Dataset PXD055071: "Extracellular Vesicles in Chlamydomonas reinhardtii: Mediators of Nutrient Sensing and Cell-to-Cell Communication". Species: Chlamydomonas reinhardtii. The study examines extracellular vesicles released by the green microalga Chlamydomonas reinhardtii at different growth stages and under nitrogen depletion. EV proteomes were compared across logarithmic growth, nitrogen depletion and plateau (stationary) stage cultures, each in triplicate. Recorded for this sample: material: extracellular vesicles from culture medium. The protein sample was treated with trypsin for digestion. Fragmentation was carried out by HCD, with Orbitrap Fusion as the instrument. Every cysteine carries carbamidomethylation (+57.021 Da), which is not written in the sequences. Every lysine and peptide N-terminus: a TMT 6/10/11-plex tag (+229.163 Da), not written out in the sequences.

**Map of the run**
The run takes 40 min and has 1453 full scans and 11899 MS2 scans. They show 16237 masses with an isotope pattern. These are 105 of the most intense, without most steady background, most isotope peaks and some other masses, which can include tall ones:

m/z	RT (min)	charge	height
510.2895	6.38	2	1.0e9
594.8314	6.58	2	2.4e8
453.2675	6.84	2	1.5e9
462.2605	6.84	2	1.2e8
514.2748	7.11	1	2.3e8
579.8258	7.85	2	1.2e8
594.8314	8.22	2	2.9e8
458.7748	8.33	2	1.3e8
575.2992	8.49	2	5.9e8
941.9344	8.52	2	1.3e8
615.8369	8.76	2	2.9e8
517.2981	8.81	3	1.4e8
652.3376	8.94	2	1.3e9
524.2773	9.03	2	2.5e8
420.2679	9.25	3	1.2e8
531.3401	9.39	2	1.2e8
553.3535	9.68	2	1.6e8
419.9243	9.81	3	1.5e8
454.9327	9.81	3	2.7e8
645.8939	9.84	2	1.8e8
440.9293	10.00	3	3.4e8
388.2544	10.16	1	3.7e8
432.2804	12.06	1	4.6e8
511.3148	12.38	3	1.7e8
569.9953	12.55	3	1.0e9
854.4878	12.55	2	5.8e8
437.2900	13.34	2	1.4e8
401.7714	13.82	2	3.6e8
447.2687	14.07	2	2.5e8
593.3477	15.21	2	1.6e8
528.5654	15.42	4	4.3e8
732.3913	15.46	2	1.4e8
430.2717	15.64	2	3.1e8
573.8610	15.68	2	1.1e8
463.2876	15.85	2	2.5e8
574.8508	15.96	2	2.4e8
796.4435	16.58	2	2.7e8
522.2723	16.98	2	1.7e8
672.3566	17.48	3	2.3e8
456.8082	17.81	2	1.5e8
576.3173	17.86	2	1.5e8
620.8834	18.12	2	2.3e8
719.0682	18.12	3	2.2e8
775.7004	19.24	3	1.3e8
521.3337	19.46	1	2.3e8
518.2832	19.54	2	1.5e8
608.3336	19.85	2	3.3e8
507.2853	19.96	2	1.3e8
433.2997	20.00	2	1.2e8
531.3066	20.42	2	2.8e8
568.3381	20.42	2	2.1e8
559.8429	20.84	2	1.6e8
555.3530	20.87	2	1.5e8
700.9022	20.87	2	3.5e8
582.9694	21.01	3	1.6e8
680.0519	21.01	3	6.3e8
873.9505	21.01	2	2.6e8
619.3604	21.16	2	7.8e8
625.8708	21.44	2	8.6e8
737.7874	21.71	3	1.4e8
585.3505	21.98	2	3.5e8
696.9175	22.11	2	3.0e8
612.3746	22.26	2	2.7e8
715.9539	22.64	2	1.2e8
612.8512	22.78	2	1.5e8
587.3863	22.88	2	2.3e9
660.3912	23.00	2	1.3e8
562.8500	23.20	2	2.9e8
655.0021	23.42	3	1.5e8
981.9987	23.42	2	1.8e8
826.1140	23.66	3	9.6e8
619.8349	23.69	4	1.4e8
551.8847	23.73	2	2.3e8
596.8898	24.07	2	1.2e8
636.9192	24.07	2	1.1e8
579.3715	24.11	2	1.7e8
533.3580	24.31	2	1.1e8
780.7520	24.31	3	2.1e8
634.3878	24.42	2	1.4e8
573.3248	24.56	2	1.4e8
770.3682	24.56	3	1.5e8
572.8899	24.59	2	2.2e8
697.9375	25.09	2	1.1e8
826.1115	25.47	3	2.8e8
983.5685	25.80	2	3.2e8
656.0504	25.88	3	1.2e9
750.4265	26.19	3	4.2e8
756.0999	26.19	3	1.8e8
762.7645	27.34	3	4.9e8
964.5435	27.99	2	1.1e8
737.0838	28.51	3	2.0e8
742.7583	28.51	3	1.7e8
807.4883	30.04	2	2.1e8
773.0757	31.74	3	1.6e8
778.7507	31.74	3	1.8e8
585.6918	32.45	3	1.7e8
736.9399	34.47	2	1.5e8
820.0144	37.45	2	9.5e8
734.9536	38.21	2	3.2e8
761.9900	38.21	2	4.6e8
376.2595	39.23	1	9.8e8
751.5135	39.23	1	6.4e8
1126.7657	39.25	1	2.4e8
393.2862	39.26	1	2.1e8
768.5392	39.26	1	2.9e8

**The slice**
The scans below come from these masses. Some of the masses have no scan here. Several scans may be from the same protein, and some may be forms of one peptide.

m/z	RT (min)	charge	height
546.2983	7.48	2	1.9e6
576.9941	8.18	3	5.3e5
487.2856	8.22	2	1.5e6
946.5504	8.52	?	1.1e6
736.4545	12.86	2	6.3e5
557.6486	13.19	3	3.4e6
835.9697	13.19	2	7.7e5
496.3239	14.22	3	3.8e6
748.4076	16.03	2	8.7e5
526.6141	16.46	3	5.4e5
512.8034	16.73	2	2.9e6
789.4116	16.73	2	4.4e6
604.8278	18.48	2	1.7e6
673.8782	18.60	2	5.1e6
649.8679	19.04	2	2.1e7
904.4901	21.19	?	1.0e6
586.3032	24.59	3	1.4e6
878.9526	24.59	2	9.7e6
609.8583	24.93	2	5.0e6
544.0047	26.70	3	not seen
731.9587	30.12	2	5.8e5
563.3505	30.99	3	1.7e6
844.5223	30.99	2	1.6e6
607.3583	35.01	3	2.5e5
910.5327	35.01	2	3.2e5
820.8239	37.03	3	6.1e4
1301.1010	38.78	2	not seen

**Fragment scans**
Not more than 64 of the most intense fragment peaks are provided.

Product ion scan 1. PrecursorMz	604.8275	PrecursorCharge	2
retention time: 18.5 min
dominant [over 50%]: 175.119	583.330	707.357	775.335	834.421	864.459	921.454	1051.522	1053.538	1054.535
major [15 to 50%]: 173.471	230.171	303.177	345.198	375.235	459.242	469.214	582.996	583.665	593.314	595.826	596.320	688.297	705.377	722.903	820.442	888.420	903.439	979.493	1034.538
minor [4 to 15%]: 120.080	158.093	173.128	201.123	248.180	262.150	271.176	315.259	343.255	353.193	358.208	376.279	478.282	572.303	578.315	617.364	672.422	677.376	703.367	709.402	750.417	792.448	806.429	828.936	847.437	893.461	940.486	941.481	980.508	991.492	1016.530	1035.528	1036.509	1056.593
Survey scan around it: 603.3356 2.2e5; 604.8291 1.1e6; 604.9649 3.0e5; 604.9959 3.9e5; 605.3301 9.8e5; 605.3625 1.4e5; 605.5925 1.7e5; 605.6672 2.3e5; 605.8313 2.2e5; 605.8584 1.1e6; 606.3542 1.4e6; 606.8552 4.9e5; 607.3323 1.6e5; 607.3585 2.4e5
Candidate: DNFVESIR
Estimated probability: 99%
Runners-up: none in contention
Fragment assignments: 120.080: imm(F), 158.093: y1-NH3, 175.119: y1, 230.171: tag ion, 271.176: y2-NH3, 345.198: b1, 358.208: y3-NH3, 375.235: y3, 459.242: b2, 578.315: a3, 595.826: parent-H2O 2+, 596.320: parent-NH3 2+, 705.377: b4, 750.417: y6, 806.429: a5, 834.421: b5, 847.437: y7-NH3, 864.459: y7, 893.461: a6, 903.439: b6-H2O, 921.454: b6, 1016.530: b7-H2O, 1034.538: b7

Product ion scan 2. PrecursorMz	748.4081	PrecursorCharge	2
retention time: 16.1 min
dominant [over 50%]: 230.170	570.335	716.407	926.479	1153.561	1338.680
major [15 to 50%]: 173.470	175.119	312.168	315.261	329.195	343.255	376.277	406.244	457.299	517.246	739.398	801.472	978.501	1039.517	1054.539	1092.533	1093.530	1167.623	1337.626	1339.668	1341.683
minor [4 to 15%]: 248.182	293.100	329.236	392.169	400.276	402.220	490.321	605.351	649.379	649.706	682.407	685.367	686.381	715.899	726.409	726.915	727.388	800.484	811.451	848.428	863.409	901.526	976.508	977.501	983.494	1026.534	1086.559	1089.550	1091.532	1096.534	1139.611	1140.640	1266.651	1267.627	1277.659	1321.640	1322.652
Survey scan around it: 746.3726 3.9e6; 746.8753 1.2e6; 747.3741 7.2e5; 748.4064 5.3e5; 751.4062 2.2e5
Candidate: LGGPGAEDGALPGR
Estimated probability: 99%
Runners-up: none in contention
Fragment assignments: 175.119: y1, 230.170: tag ion, 312.168: y3-NH3, 315.261: a1, 329.195: y3, 343.255: b1, 400.276: b2, 457.299: b3, 570.335: y6, 682.407: b6, 685.367: y7, 739.398: parent-H2O 2+, 811.451: b7, 926.479: b8, 983.494: b9, 1039.517: y11, 1054.539: b10, 1096.534: y12, 1153.561: y13, 1167.623: b11

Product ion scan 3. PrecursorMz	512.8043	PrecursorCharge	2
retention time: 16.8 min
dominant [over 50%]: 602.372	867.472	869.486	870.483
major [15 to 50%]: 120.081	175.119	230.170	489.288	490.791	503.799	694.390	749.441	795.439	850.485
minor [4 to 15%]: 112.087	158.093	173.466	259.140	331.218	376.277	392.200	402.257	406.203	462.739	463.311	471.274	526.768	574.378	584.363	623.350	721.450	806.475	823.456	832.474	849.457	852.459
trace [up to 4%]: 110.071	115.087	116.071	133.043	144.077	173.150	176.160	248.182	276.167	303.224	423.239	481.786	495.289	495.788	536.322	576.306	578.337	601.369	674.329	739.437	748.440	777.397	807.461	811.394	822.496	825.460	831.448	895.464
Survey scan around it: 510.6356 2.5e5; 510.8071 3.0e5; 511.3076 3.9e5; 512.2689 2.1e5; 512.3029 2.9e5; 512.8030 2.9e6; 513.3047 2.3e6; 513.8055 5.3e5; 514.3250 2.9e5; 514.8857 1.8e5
Candidate: TASLFTR
Estimated probability: 99%
Runners-up: none in contention
Fragment assignments: 112.087: imm(R-NH3), 120.081: imm(F), 158.093: y1-NH3, 175.119: y1, 230.170: tag ion, 259.140: y2-NH3, 276.167: y2, 303.224: a1, 331.218: b1, 402.257: b2, 423.239: y3, 471.274: b3-H2O, 489.288: b3, 503.799: parent-H2O 2+, 536.322: y4, 574.378: a4, 584.363: b4-H2O, 602.372: b4, 623.350: y5, 694.390: y6, 721.450: a5, 749.441: b5, 822.496: a6, 832.474: b6-H2O, 850.485: b6

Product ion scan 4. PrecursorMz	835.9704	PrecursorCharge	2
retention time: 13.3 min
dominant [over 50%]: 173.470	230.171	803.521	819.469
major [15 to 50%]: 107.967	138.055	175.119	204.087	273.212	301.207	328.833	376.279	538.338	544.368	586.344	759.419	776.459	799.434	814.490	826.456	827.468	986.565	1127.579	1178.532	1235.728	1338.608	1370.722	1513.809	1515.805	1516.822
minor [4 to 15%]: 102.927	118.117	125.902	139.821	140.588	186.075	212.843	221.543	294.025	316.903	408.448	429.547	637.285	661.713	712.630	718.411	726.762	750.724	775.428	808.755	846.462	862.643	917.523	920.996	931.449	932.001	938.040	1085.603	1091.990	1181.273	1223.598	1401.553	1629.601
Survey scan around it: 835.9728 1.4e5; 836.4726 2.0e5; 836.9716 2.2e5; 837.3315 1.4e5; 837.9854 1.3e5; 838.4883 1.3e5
Candidate: APTSPAAACAPAK
Estimated probability: 99%
Runners-up: none in contention
Fragment assignments: 230.171: tag ion, 273.212: a1, 301.207: b1, 376.279: y1, 544.368: y3, 586.344: b4, 775.428: y5, 827.468: parent-NH3 2+, 846.462: y6, 917.523: y7, 1085.603: y9, 1127.579: b10, 1370.722: y12

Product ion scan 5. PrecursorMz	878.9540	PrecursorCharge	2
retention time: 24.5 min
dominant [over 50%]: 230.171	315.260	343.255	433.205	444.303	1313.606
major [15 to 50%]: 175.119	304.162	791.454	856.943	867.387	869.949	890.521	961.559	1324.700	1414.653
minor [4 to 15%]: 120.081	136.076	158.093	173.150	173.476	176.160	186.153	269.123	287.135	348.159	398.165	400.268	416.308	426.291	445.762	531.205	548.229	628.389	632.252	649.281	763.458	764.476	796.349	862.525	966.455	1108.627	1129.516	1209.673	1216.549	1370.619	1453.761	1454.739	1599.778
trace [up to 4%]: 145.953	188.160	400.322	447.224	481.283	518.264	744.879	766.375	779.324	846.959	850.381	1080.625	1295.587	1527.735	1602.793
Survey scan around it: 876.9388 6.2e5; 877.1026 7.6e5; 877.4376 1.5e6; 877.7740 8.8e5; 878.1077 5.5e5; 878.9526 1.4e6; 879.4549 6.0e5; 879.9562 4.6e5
Candidate: ITPSYVAFTDEER
Estimated probability: 99%
Runners-up: none in contention
Fragment assignments: 120.081: imm(F), 136.076: imm(Y), 158.093: y1-NH3, 175.119: y1, 230.171: tag ion, 287.135: y2-NH3, 304.162: y2, 315.260: a1, 343.255: b1, 348.159: int(PSY), 416.308: a2, 426.291: b2-H2O, 433.205: y3, 444.303: b2, 447.224: int(PSYV), 518.264: int(PSYVA), 531.205: y4-NH3, 548.229: y4, 628.389: b4, 632.252: y5-NH3, 649.281: y5, 763.458: a5, 779.324: y6-NH3, 791.454: b5, 796.349: y6, 862.525: a6, 867.387: y7, 869.949: parent-H2O 2+, 890.521: b6, 961.559: b7, 966.455: y8, 1080.625: a8, 1108.627: b8, 1129.516: y9, 1209.673: b9, 1216.549: y10, 1295.587: y11-H2O, 1313.606: y11, 1324.700: b10, 1414.653: y12

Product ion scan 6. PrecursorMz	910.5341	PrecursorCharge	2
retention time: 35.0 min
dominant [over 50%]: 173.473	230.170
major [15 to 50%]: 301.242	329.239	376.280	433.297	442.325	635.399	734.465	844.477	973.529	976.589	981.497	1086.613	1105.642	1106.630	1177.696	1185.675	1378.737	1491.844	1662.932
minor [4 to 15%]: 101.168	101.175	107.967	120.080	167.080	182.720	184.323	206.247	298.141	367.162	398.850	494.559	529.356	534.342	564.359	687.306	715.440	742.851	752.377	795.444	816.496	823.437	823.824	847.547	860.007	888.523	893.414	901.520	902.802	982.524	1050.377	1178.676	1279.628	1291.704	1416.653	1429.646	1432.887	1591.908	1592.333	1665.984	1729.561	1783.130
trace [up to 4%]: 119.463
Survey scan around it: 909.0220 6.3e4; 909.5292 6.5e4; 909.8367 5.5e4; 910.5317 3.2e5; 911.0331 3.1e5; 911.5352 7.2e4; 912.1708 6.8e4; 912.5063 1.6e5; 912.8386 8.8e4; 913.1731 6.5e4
Candidate: VLSWEELVTTGK
Estimated probability: 99%
Runners-up: none in contention
Fragment assignments: 230.170: tag ion, 301.242: a1, 329.239: b1, 376.280: y1, 433.297: y2, 442.325: b2, 529.356: b3, 534.342: y3, 635.399: y4, 715.440: b4, 734.465: y5, 844.477: b5, 847.547: y6, 901.520: parent-H2O 2+, 973.529: b6, 976.589: y7, 1086.613: b7, 1105.642: y8, 1185.675: b8, 1291.704: y9, 1378.737: y10, 1491.844: y11

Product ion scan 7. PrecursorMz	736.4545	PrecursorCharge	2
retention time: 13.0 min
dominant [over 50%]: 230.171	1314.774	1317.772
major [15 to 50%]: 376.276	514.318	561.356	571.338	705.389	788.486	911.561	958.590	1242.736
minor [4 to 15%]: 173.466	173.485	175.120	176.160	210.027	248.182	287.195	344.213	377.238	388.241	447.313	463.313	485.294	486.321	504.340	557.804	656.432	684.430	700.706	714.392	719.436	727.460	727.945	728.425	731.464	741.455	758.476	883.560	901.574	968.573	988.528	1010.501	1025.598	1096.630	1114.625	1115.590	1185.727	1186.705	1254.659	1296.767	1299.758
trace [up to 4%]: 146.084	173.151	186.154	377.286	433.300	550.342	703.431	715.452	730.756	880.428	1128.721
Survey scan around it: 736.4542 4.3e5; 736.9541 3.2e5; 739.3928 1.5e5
Candidate: VAVANGLGNAK
Estimated probability: 60%
Runners-up: none in contention
Fragment assignments: 230.171: tag ion, 376.276: y1, 447.313: y2, 561.356: y3, 656.432: a5, 684.430: b5, 727.460: parent-H2O 2+, 727.945: parent-NH3 2+, 731.464: y5, 741.455: b6, 788.486: y6, 883.560: a8, 911.561: b8, 1025.598: b9, 1096.630: b10

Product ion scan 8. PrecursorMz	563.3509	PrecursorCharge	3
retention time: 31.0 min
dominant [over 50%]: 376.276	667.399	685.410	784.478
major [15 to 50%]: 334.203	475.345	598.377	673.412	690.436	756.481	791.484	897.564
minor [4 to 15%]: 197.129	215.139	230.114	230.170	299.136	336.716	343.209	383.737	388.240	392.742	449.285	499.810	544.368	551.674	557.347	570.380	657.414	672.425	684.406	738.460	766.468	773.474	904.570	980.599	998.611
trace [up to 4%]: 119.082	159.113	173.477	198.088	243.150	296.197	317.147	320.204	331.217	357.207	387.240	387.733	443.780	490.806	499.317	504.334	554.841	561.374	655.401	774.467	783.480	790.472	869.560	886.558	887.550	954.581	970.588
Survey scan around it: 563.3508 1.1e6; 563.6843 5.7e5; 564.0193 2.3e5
Candidate: TGPLSVLTQSVK
Estimated probability: 99%
Runners-up: none in contention
Fragment assignments: 197.129: int(LT-H2O), 215.139: int(LT), 230.114: int(TQ), 230.170: tag ion, 299.136: int(TQS-H2O), 317.147: int(TQS), 331.217: b1, 336.716: y4-H2O 2+, 376.276: y1, 387.240: y5-H2O 2+, 387.733: y5-NH3 2+, 388.240: b2, 443.780: y6-H2O 2+, 475.345: y2, 544.368: y3-H2O, 557.347: parent-H2O 3+, 570.380: a4, 598.377: b4, 657.414: a5, 667.399: b5-H2O, 672.425: y4-H2O, 673.412: y4-NH3, 685.410: b5, 690.436: y4, 756.481: a6, 766.468: b6-H2O, 773.474: y5-H2O, 784.478: b6, 791.484: y5, 886.558: y6-H2O, 897.564: b7, 904.570: y6, 980.599: b8-H2O, 998.611: b8

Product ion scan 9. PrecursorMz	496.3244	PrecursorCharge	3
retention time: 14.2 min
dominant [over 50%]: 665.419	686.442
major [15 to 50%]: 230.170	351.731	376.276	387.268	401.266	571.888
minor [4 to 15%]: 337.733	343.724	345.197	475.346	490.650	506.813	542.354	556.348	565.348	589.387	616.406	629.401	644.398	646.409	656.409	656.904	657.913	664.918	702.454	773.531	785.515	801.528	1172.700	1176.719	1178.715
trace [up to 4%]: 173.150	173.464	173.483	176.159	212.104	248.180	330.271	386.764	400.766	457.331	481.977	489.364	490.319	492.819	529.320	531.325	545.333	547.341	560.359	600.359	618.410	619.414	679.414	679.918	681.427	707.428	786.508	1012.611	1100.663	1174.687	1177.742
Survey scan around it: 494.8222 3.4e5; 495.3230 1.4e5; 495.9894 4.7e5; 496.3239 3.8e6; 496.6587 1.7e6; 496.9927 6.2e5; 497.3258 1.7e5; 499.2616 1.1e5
Candidate: DKVPNVK
Estimated probability: 99%
Runners-up: none in contention
Fragment assignments: 212.104: int(PN), 230.170: tag ion, 343.724: y4 2+, 345.197: b1, 351.731: b2 2+, 376.276: y1, 401.266: b3 2+, 457.331: y2-H2O, 475.346: y2, 490.319: parent-H2O 3+, 490.650: parent-NH3 3+, 506.813: b5 2+, 547.341: b6-H2O 2+, 556.348: b6 2+, 571.888: y6 2+, 589.387: y3, 686.442: y4, 702.454: b2, 773.531: a3, 785.515: y5, 801.528: b3, 1012.611: b5

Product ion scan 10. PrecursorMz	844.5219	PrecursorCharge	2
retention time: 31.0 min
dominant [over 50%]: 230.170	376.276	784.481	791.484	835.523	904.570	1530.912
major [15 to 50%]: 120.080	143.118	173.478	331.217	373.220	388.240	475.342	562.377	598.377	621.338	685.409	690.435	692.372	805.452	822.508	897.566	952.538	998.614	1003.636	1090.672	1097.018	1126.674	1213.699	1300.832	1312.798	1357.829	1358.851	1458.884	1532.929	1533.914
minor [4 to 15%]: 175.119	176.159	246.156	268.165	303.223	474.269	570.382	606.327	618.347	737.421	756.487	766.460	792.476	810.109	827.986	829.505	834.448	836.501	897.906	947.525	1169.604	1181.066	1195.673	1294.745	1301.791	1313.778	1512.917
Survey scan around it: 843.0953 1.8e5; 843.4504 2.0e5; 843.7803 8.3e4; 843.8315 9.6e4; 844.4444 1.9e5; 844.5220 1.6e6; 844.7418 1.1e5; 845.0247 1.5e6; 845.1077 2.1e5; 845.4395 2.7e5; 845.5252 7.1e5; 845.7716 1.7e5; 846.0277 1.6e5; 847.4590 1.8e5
The same neutral mass as scan 8, at another charge and at about the same time. Recurring here: that scan's b6, b7, b8, y1, y2, y4, y5 and y6.
Candidate: TGPLSVLTQSVK
Estimated probability: 99%
Runners-up: none in contention
Fragment assignments: 230.170: tag ion, 268.165: int(GPL), 303.223: a1, 331.217: b1, 376.276: y1, 388.240: b2, 475.342: y2, 562.377: y3, 570.382: a4, 598.377: b4, 685.409: b5, 690.435: y4, 756.487: a6, 766.460: b6-H2O, 784.481: b6, 791.484: y5, 835.523: parent-H2O 2+, 897.566: b7, 904.570: y6, 998.614: b8, 1003.636: y7, 1090.672: y8, 1126.674: b9, 1213.699: b10, 1357.829: y11

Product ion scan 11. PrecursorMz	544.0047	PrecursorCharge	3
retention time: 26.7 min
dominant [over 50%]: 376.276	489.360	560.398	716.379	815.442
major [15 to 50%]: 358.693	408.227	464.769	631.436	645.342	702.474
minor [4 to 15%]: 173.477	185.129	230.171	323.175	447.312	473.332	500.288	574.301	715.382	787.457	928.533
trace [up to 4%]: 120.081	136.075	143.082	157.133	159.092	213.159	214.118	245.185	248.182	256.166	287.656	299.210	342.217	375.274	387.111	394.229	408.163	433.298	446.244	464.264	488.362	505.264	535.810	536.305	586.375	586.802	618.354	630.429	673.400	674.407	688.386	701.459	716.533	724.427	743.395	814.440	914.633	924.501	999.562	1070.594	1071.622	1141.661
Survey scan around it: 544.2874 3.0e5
Candidate: SEQAAVLAAAIK
Estimated probability: 99%
Runners-up: none in contention
Fragment assignments: 143.082: int(AA), 157.133: int(LA-CO), 185.129: int(LA), 213.159: int(VL), 214.118: int(AAA), 230.171: tag ion, 245.185: y2 2+, 256.166: int(LAA), 376.276: y1, 446.244: b2, 489.360: y2, 560.398: y3, 574.301: b3, 631.436: y4, 645.342: b4, 688.386: a5, 702.474: y5, 716.379: b5, 787.457: a6, 815.442: b6, 914.633: y7, 928.533: b7, 999.562: b8, 1070.594: b9

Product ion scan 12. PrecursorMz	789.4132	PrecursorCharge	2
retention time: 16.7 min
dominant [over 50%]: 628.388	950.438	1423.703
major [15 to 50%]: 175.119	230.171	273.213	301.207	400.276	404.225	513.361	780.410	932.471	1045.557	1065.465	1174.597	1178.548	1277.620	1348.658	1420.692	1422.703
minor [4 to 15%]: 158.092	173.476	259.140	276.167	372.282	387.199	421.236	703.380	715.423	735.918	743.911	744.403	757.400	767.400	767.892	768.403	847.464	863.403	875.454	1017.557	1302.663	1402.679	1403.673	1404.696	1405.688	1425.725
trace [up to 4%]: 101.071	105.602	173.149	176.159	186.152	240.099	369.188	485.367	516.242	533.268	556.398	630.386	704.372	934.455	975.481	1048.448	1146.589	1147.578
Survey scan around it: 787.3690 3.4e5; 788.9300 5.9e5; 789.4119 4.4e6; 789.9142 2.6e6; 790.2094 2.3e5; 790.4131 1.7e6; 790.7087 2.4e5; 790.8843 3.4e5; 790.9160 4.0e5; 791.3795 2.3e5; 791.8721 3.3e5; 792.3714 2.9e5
Candidate: AVLDSCGLEQTR
Estimated probability: 99%
Runners-up: none in contention
Fragment assignments: 101.071: imm(Q), 158.092: y1-NH3, 175.119: y1, 230.171: tag ion, 259.140: y2-NH3, 273.213: a1, 276.167: y2, 301.207: b1, 372.282: a2, 387.199: y3-NH3, 400.276: b2, 404.225: y3, 485.367: a3, 513.361: b3, 516.242: y4-NH3, 533.268: y4, 628.388: b4, 703.380: y6, 715.423: b5, 780.410: parent-H2O 2+, 863.403: y7, 875.454: b6, 932.471: b7, 950.438: y8, 1017.557: a8, 1045.557: b8, 1065.465: y9, 1174.597: b9, 1178.548: y10, 1277.620: y11, 1302.663: b10

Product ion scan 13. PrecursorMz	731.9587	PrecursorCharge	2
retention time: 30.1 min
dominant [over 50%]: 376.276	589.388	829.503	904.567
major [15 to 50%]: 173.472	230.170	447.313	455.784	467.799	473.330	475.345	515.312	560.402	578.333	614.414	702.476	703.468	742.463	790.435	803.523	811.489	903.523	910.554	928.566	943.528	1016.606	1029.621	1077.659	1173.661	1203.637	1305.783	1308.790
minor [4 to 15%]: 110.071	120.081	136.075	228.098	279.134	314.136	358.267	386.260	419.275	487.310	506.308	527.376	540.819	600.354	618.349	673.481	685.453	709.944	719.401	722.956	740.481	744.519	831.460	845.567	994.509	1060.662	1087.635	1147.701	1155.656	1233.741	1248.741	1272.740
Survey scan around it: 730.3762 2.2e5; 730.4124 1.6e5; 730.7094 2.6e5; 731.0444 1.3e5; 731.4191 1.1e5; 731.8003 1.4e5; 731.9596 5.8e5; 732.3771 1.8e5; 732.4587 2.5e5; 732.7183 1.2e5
Candidate: GVTMTALLAK
Estimated probability: 99%
Runners-up: none in contention
Fragment assignments: 230.170: tag ion, 358.267: a2, 376.276: y1, 386.260: b2, 447.313: y2, 487.310: b3, 560.402: y3, 618.349: b4, 673.481: y4, 719.401: b5, 722.956: parent-H2O 2+, 744.519: y5, 790.435: b6, 845.567: y6, 903.523: b7, 1016.606: b8, 1077.659: y8, 1087.635: b9

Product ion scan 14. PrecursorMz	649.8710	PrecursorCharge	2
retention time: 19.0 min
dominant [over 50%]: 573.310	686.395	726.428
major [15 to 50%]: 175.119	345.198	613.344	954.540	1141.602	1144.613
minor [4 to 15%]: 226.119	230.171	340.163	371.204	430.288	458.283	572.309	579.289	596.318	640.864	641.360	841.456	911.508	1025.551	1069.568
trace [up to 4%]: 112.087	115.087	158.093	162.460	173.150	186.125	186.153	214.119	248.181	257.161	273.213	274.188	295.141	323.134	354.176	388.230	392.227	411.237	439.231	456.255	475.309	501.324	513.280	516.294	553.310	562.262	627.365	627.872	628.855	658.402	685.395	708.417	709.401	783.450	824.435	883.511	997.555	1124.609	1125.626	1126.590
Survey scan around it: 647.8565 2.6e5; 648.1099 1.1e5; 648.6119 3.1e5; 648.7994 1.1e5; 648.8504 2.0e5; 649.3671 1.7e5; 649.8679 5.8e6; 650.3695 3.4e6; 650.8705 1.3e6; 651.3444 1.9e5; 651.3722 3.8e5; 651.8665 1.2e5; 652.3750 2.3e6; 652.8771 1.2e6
Candidate: DLDLPQNVR
Estimated probability: 99%
Runners-up: none in contention
Fragment assignments: 112.087: imm(R-NH3), 158.093: y1-NH3, 175.119: y1, 186.125: int(NV-CO), 214.119: int(NV), 226.119: int(PQ), 230.171: tag ion, 257.161: y2-NH3, 274.188: y2, 340.163: int(PQN), 345.198: b1, 371.204: y3-NH3, 388.230: y3, 430.288: a2, 439.231: int(PQNV), 458.283: b2, 516.294: y4, 573.310: b3, 596.318: y5-NH3, 613.344: y5, 640.864: parent-H2O 2+, 641.360: parent-NH3 2+, 658.402: a4, 686.395: b4, 709.401: y6-NH3, 726.428: y6, 783.450: b5, 824.435: y7-NH3, 841.456: y7, 883.511: a6, 911.508: b6, 954.540: y8, 997.555: a7, 1025.551: b7, 1124.609: b8

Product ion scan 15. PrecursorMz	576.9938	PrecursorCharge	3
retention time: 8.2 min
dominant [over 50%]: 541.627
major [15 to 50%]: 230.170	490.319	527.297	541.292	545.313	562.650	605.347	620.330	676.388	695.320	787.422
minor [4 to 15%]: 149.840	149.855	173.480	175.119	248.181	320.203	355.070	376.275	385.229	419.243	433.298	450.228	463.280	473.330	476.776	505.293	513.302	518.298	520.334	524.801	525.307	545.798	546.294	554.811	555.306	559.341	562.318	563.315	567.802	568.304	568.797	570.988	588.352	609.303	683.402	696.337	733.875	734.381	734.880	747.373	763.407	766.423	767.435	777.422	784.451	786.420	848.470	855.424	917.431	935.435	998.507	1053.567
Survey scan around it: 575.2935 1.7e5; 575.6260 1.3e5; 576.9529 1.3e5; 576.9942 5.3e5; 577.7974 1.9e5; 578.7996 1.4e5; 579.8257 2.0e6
Candidate: RPAETPATAN[Deamidated]GGK
Estimated probability: 99%
Runners-up: none in contention
Fragment assignments: 230.170: tag ion, 376.275: y1, 433.298: y2, 476.776: b7 2+, 490.319: y3, 518.298: b8-H2O 2+, 527.297: b8 2+, 570.988: parent-H2O 3+, 605.347: y4, 620.330: b10 2+, 676.388: y5, 683.402: b4, 767.435: b5-NH3, 777.422: y6, 784.451: b5, 848.470: y7

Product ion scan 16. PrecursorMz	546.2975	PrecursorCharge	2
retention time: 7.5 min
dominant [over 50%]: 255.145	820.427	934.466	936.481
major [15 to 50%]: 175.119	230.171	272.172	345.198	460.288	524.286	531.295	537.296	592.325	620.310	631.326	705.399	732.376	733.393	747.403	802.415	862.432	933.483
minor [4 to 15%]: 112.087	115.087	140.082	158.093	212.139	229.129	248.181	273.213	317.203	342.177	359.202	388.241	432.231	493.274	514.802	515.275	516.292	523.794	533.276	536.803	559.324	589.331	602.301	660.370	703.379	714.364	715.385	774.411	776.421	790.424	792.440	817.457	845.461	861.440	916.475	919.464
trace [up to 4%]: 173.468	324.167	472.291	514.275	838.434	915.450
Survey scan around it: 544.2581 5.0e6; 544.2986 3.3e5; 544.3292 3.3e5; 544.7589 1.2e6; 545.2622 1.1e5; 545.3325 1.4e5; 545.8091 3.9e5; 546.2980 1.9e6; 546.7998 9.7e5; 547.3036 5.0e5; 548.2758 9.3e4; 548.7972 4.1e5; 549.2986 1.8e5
Candidate: DSTSISPR
Estimated probability: 99%
Runners-up: none in contention
Fragment assignments: 112.087: imm(R-NH3), 158.093: y1-NH3, 175.119: y1, 230.171: tag ion, 255.145: y2-NH3, 272.172: y2, 317.203: a1, 342.177: y3-NH3, 345.198: b1, 359.202: y3, 432.231: b2, 472.291: y4, 533.276: b3, 537.296: parent-H2O 2+, 559.324: y5, 602.301: b4-H2O, 620.310: b4, 660.370: y6, 705.399: a5, 715.385: b5-H2O, 733.393: b5, 747.403: y7, 802.415: b6-H2O, 820.427: b6

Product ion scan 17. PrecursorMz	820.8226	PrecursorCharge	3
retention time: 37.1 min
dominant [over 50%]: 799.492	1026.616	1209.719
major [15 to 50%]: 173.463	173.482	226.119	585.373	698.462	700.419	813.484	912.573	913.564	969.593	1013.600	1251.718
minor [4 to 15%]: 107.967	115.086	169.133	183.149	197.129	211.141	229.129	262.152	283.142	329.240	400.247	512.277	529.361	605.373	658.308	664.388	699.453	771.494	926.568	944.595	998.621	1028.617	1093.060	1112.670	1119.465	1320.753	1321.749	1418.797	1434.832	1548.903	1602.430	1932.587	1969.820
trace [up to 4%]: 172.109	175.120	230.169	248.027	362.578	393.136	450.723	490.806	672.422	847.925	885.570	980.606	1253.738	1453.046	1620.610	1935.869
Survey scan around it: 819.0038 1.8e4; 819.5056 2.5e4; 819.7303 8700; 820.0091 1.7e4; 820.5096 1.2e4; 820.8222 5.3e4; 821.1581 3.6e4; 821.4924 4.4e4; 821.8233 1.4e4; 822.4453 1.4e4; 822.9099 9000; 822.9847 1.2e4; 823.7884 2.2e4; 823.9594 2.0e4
Candidate: VSLGNVLGGPQPVSLDIPLISR
Estimated probability: 99%
Runners-up: none in contention
Fragment assignments: 169.133: int(PV-CO), 175.120: y1, 197.129: int(PV), 226.119: int(PQ), 230.169: tag ion, 262.152: y2, 283.142: int(GPQ), 329.240: b1, 529.361: b3, 585.373: y5, 672.422: a5, 698.462: y6, 700.419: b5, 771.494: a6, 799.492: b6, 813.484: y7, 912.573: b7, 926.568: y8, 969.593: b8, 998.621: a9, 1013.600: y9, 1026.616: b9, 1112.670: y10, 1209.719: y11, 1251.718: b11, 1320.753: y12-NH3, 1321.749: y12-NH3 isotope, 1434.832: y13

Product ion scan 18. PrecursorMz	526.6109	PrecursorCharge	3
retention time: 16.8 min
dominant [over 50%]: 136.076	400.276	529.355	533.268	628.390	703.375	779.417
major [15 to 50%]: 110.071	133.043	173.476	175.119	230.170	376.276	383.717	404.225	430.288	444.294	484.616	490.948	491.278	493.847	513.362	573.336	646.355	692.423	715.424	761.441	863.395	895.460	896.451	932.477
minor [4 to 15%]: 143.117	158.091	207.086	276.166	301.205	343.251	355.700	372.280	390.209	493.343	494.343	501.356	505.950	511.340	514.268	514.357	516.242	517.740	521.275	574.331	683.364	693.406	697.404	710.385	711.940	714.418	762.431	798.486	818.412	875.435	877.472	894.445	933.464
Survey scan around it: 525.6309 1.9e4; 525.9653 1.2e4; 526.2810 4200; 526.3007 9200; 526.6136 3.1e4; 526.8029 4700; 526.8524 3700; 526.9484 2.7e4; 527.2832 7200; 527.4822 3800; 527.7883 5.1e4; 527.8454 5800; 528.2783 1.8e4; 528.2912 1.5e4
Same neutral mass as scan 12, in a different charge state and at about the same time. Recurring here: that scan's b6, b7, y1, y2, y3, y4, y6 and y7.
Candidate: AVLDSCGLEQTR
Estimated probability: 99%
Runners-up: none in contention
Fragment assignments: 133.043: imm(C(cam)), 158.091: y1-NH3, 175.119: y1, 230.170: tag ion, 276.166: y2, 301.205: b1, 372.280: a2, 400.276: b2, 404.225: y3, 513.362: b3, 516.242: y4-NH3, 533.268: y4, 628.390: b4, 646.355: y5, 697.404: b5-H2O, 703.375: y6, 715.424: b5, 863.395: y7, 875.435: b6, 932.477: b7

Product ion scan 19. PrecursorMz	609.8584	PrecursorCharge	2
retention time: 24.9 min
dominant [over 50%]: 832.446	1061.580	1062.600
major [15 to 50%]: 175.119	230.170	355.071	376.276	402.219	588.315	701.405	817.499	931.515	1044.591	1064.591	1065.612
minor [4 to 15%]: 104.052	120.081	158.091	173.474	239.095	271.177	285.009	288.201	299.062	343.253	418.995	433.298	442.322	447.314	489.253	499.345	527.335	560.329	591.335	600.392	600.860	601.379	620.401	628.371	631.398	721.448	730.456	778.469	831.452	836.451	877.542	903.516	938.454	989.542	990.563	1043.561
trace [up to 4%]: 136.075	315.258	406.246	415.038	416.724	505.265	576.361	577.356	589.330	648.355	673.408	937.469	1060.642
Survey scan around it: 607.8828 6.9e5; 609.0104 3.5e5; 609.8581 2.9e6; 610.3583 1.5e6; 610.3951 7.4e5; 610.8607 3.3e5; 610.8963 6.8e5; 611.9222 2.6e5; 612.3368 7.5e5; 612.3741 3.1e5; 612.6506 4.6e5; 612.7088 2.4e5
Candidate: GDSVIMVLR
Estimated probability: 99%
Runners-up: none in contention
Fragment assignments: 104.052: imm(M), 158.091: y1-NH3, 175.119: y1, 230.170: tag ion, 271.177: y2-NH3, 288.201: y2, 402.219: b2, 489.253: b3, 560.329: a4, 588.315: b4, 600.860: parent-H2O 2+, 631.398: y5, 673.408: a5, 701.405: b5, 817.499: y7, 832.446: b6, 903.516: a7, 931.515: b7, 1044.591: b8

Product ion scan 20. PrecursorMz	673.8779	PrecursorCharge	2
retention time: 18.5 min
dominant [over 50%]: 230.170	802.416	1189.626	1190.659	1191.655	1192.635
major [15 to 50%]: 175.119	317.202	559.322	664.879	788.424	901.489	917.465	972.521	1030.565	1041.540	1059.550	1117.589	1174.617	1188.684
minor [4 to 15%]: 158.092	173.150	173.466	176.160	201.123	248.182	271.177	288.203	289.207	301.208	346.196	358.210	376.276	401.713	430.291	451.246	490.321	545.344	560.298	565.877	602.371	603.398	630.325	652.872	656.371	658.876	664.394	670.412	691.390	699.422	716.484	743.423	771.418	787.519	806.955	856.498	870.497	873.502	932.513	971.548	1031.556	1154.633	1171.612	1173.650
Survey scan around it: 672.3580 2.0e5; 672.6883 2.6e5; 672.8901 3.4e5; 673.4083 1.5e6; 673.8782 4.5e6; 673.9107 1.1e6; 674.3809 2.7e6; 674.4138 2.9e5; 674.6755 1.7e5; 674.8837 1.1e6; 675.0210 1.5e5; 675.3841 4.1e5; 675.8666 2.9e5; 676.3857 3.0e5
Candidate: SLEDQVASIR
Estimated probability: 99%
Runners-up: none in contention
Fragment assignments: 158.092: y1-NH3, 175.119: y1, 230.170: tag ion, 271.177: y2-NH3, 288.203: y2, 289.207: a1, 317.202: b1, 358.210: y3-NH3, 430.291: b2, 545.344: y5, 559.322: b3, 656.371: y6-NH3, 664.879: parent-H2O 2+, 788.424: y7, 802.416: b5, 901.489: b6, 917.465: y8, 972.521: b7, 1030.565: y9, 1031.556: a8, 1041.540: b8-H2O, 1059.550: b8, 1154.633: b9-H2O

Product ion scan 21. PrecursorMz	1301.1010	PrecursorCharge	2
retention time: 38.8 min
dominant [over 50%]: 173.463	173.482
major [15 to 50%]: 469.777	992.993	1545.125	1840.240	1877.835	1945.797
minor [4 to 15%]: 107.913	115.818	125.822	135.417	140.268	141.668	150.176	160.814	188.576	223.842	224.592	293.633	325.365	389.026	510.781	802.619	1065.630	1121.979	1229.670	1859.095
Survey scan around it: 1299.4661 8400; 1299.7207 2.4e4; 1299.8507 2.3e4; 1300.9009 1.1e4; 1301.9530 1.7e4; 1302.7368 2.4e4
Candidate: no reliable match

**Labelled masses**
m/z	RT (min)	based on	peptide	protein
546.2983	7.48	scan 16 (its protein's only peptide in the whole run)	DSTSISPR	Uncharacterized protein (A0A2K3DMB0) (rests on one peptide)
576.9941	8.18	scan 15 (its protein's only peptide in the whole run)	RPAETPATAN[Deamidated]GGK	FK506-binding protein (A0A2K3CXM5) (rests on one peptide)
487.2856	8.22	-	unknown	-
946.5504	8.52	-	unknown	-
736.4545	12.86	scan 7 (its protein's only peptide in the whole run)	VAVANGLGNAK (uncertain)	Iron-hydrogenase HydA2 (Q6T532), if the peptide is right (rests on one peptide)
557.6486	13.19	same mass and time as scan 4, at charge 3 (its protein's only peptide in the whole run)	APTSPAAACAPAK	Uncharacterized protein (A0A2K3CYS9) (rests on one peptide)
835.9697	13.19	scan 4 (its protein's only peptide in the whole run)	APTSPAAACAPAK	Uncharacterized protein (A0A2K3CYS9) (rests on one peptide)
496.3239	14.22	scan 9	DKVPNVK	Phosphatase PP2A regulatory subunit A/Splicing factor 3B subunit 1-like HEAT repeat domain-containing protein (A0A2K3D8G0)
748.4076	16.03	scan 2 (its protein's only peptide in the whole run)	LGGPGAEDGALPGR	Protein kinase domain-containing protein (A0A2K3DNJ6) (rests on one peptide)
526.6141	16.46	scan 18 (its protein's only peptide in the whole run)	AVLDSCGLEQTR	Pyruvate kinase (A0A2K3E3L1) (rests on one peptide)
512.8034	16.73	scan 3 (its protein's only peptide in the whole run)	TASLFTR	Uncharacterized protein (A0A2K3DP68) (rests on one peptide)
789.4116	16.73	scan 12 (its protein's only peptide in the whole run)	AVLDSCGLEQTR	Pyruvate kinase (A0A2K3E3L1) (rests on one peptide)
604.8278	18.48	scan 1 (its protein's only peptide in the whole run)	DNFVESIR	WSC domain-containing protein (A0A2K3D9L8) (rests on one peptide)
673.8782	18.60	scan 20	SLEDQVASIR	Phosphatase PP2A regulatory subunit A/Splicing factor 3B subunit 1-like HEAT repeat domain-containing protein (A0A2K3D8G0)
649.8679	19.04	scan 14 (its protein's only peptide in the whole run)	DLDLPQNVR	PSBQ (rests on one peptide)
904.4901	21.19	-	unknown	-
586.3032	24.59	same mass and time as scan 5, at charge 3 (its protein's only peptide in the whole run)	ITPSYVAFTDEER	Uncharacterized protein (A0A2K3E0I1) (rests on one peptide)
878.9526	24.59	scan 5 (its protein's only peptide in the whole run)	ITPSYVAFTDEER	Uncharacterized protein (A0A2K3E0I1) (rests on one peptide)
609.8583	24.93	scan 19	GDSVIMVLR	Small nuclear ribonucleoprotein Sm D2 (A8I074)
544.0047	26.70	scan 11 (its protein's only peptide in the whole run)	SEQAAVLAAAIK	Uncharacterized protein (A8HTX7) (rests on one peptide)
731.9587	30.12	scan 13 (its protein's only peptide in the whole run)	GVTMTALLAK	Dihydrolipoamide acetyltransferase component of pyruvate dehydrogenase complex (A0A2K3DW88) (rests on one peptide)
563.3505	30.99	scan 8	TGPLSVLTQSVK	Small nuclear ribonucleoprotein Sm D2 (A8I074)
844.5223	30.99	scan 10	TGPLSVLTQSVK	Small nuclear ribonucleoprotein Sm D2 (A8I074)
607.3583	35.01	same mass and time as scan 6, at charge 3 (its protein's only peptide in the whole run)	VLSWEELVTTGK	Long-chain-fatty-acid--CoA ligase (A8JH58) (rests on one peptide)
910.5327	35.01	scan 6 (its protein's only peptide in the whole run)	VLSWEELVTTGK	Long-chain-fatty-acid--CoA ligase (A8JH58) (rests on one peptide)
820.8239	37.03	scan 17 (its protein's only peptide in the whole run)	VSLGNVLGGPQPVSLDIPLISR	Uncharacterized protein (A8IPQ9) (rests on one peptide)
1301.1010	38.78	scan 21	unknown	-

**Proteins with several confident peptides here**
- Scans 8, 10 and 19: 2 peptides of Small nuclear ribonucleoprotein Sm D2 (CHLRE_10g453450v5, A8I074). These scans cover residues 22-33 and 99-107 of its 110 residues.
- Scans 9 and 20: 2 peptides of Phosphatase PP2A regulatory subunit A/Splicing factor 3B subunit 1-like HEAT repeat domain-containing protein (CHLRE_11g477300v5, A0A2K3D8G0). These scans cover residues 443-452 and 524-530 of its 585 residues.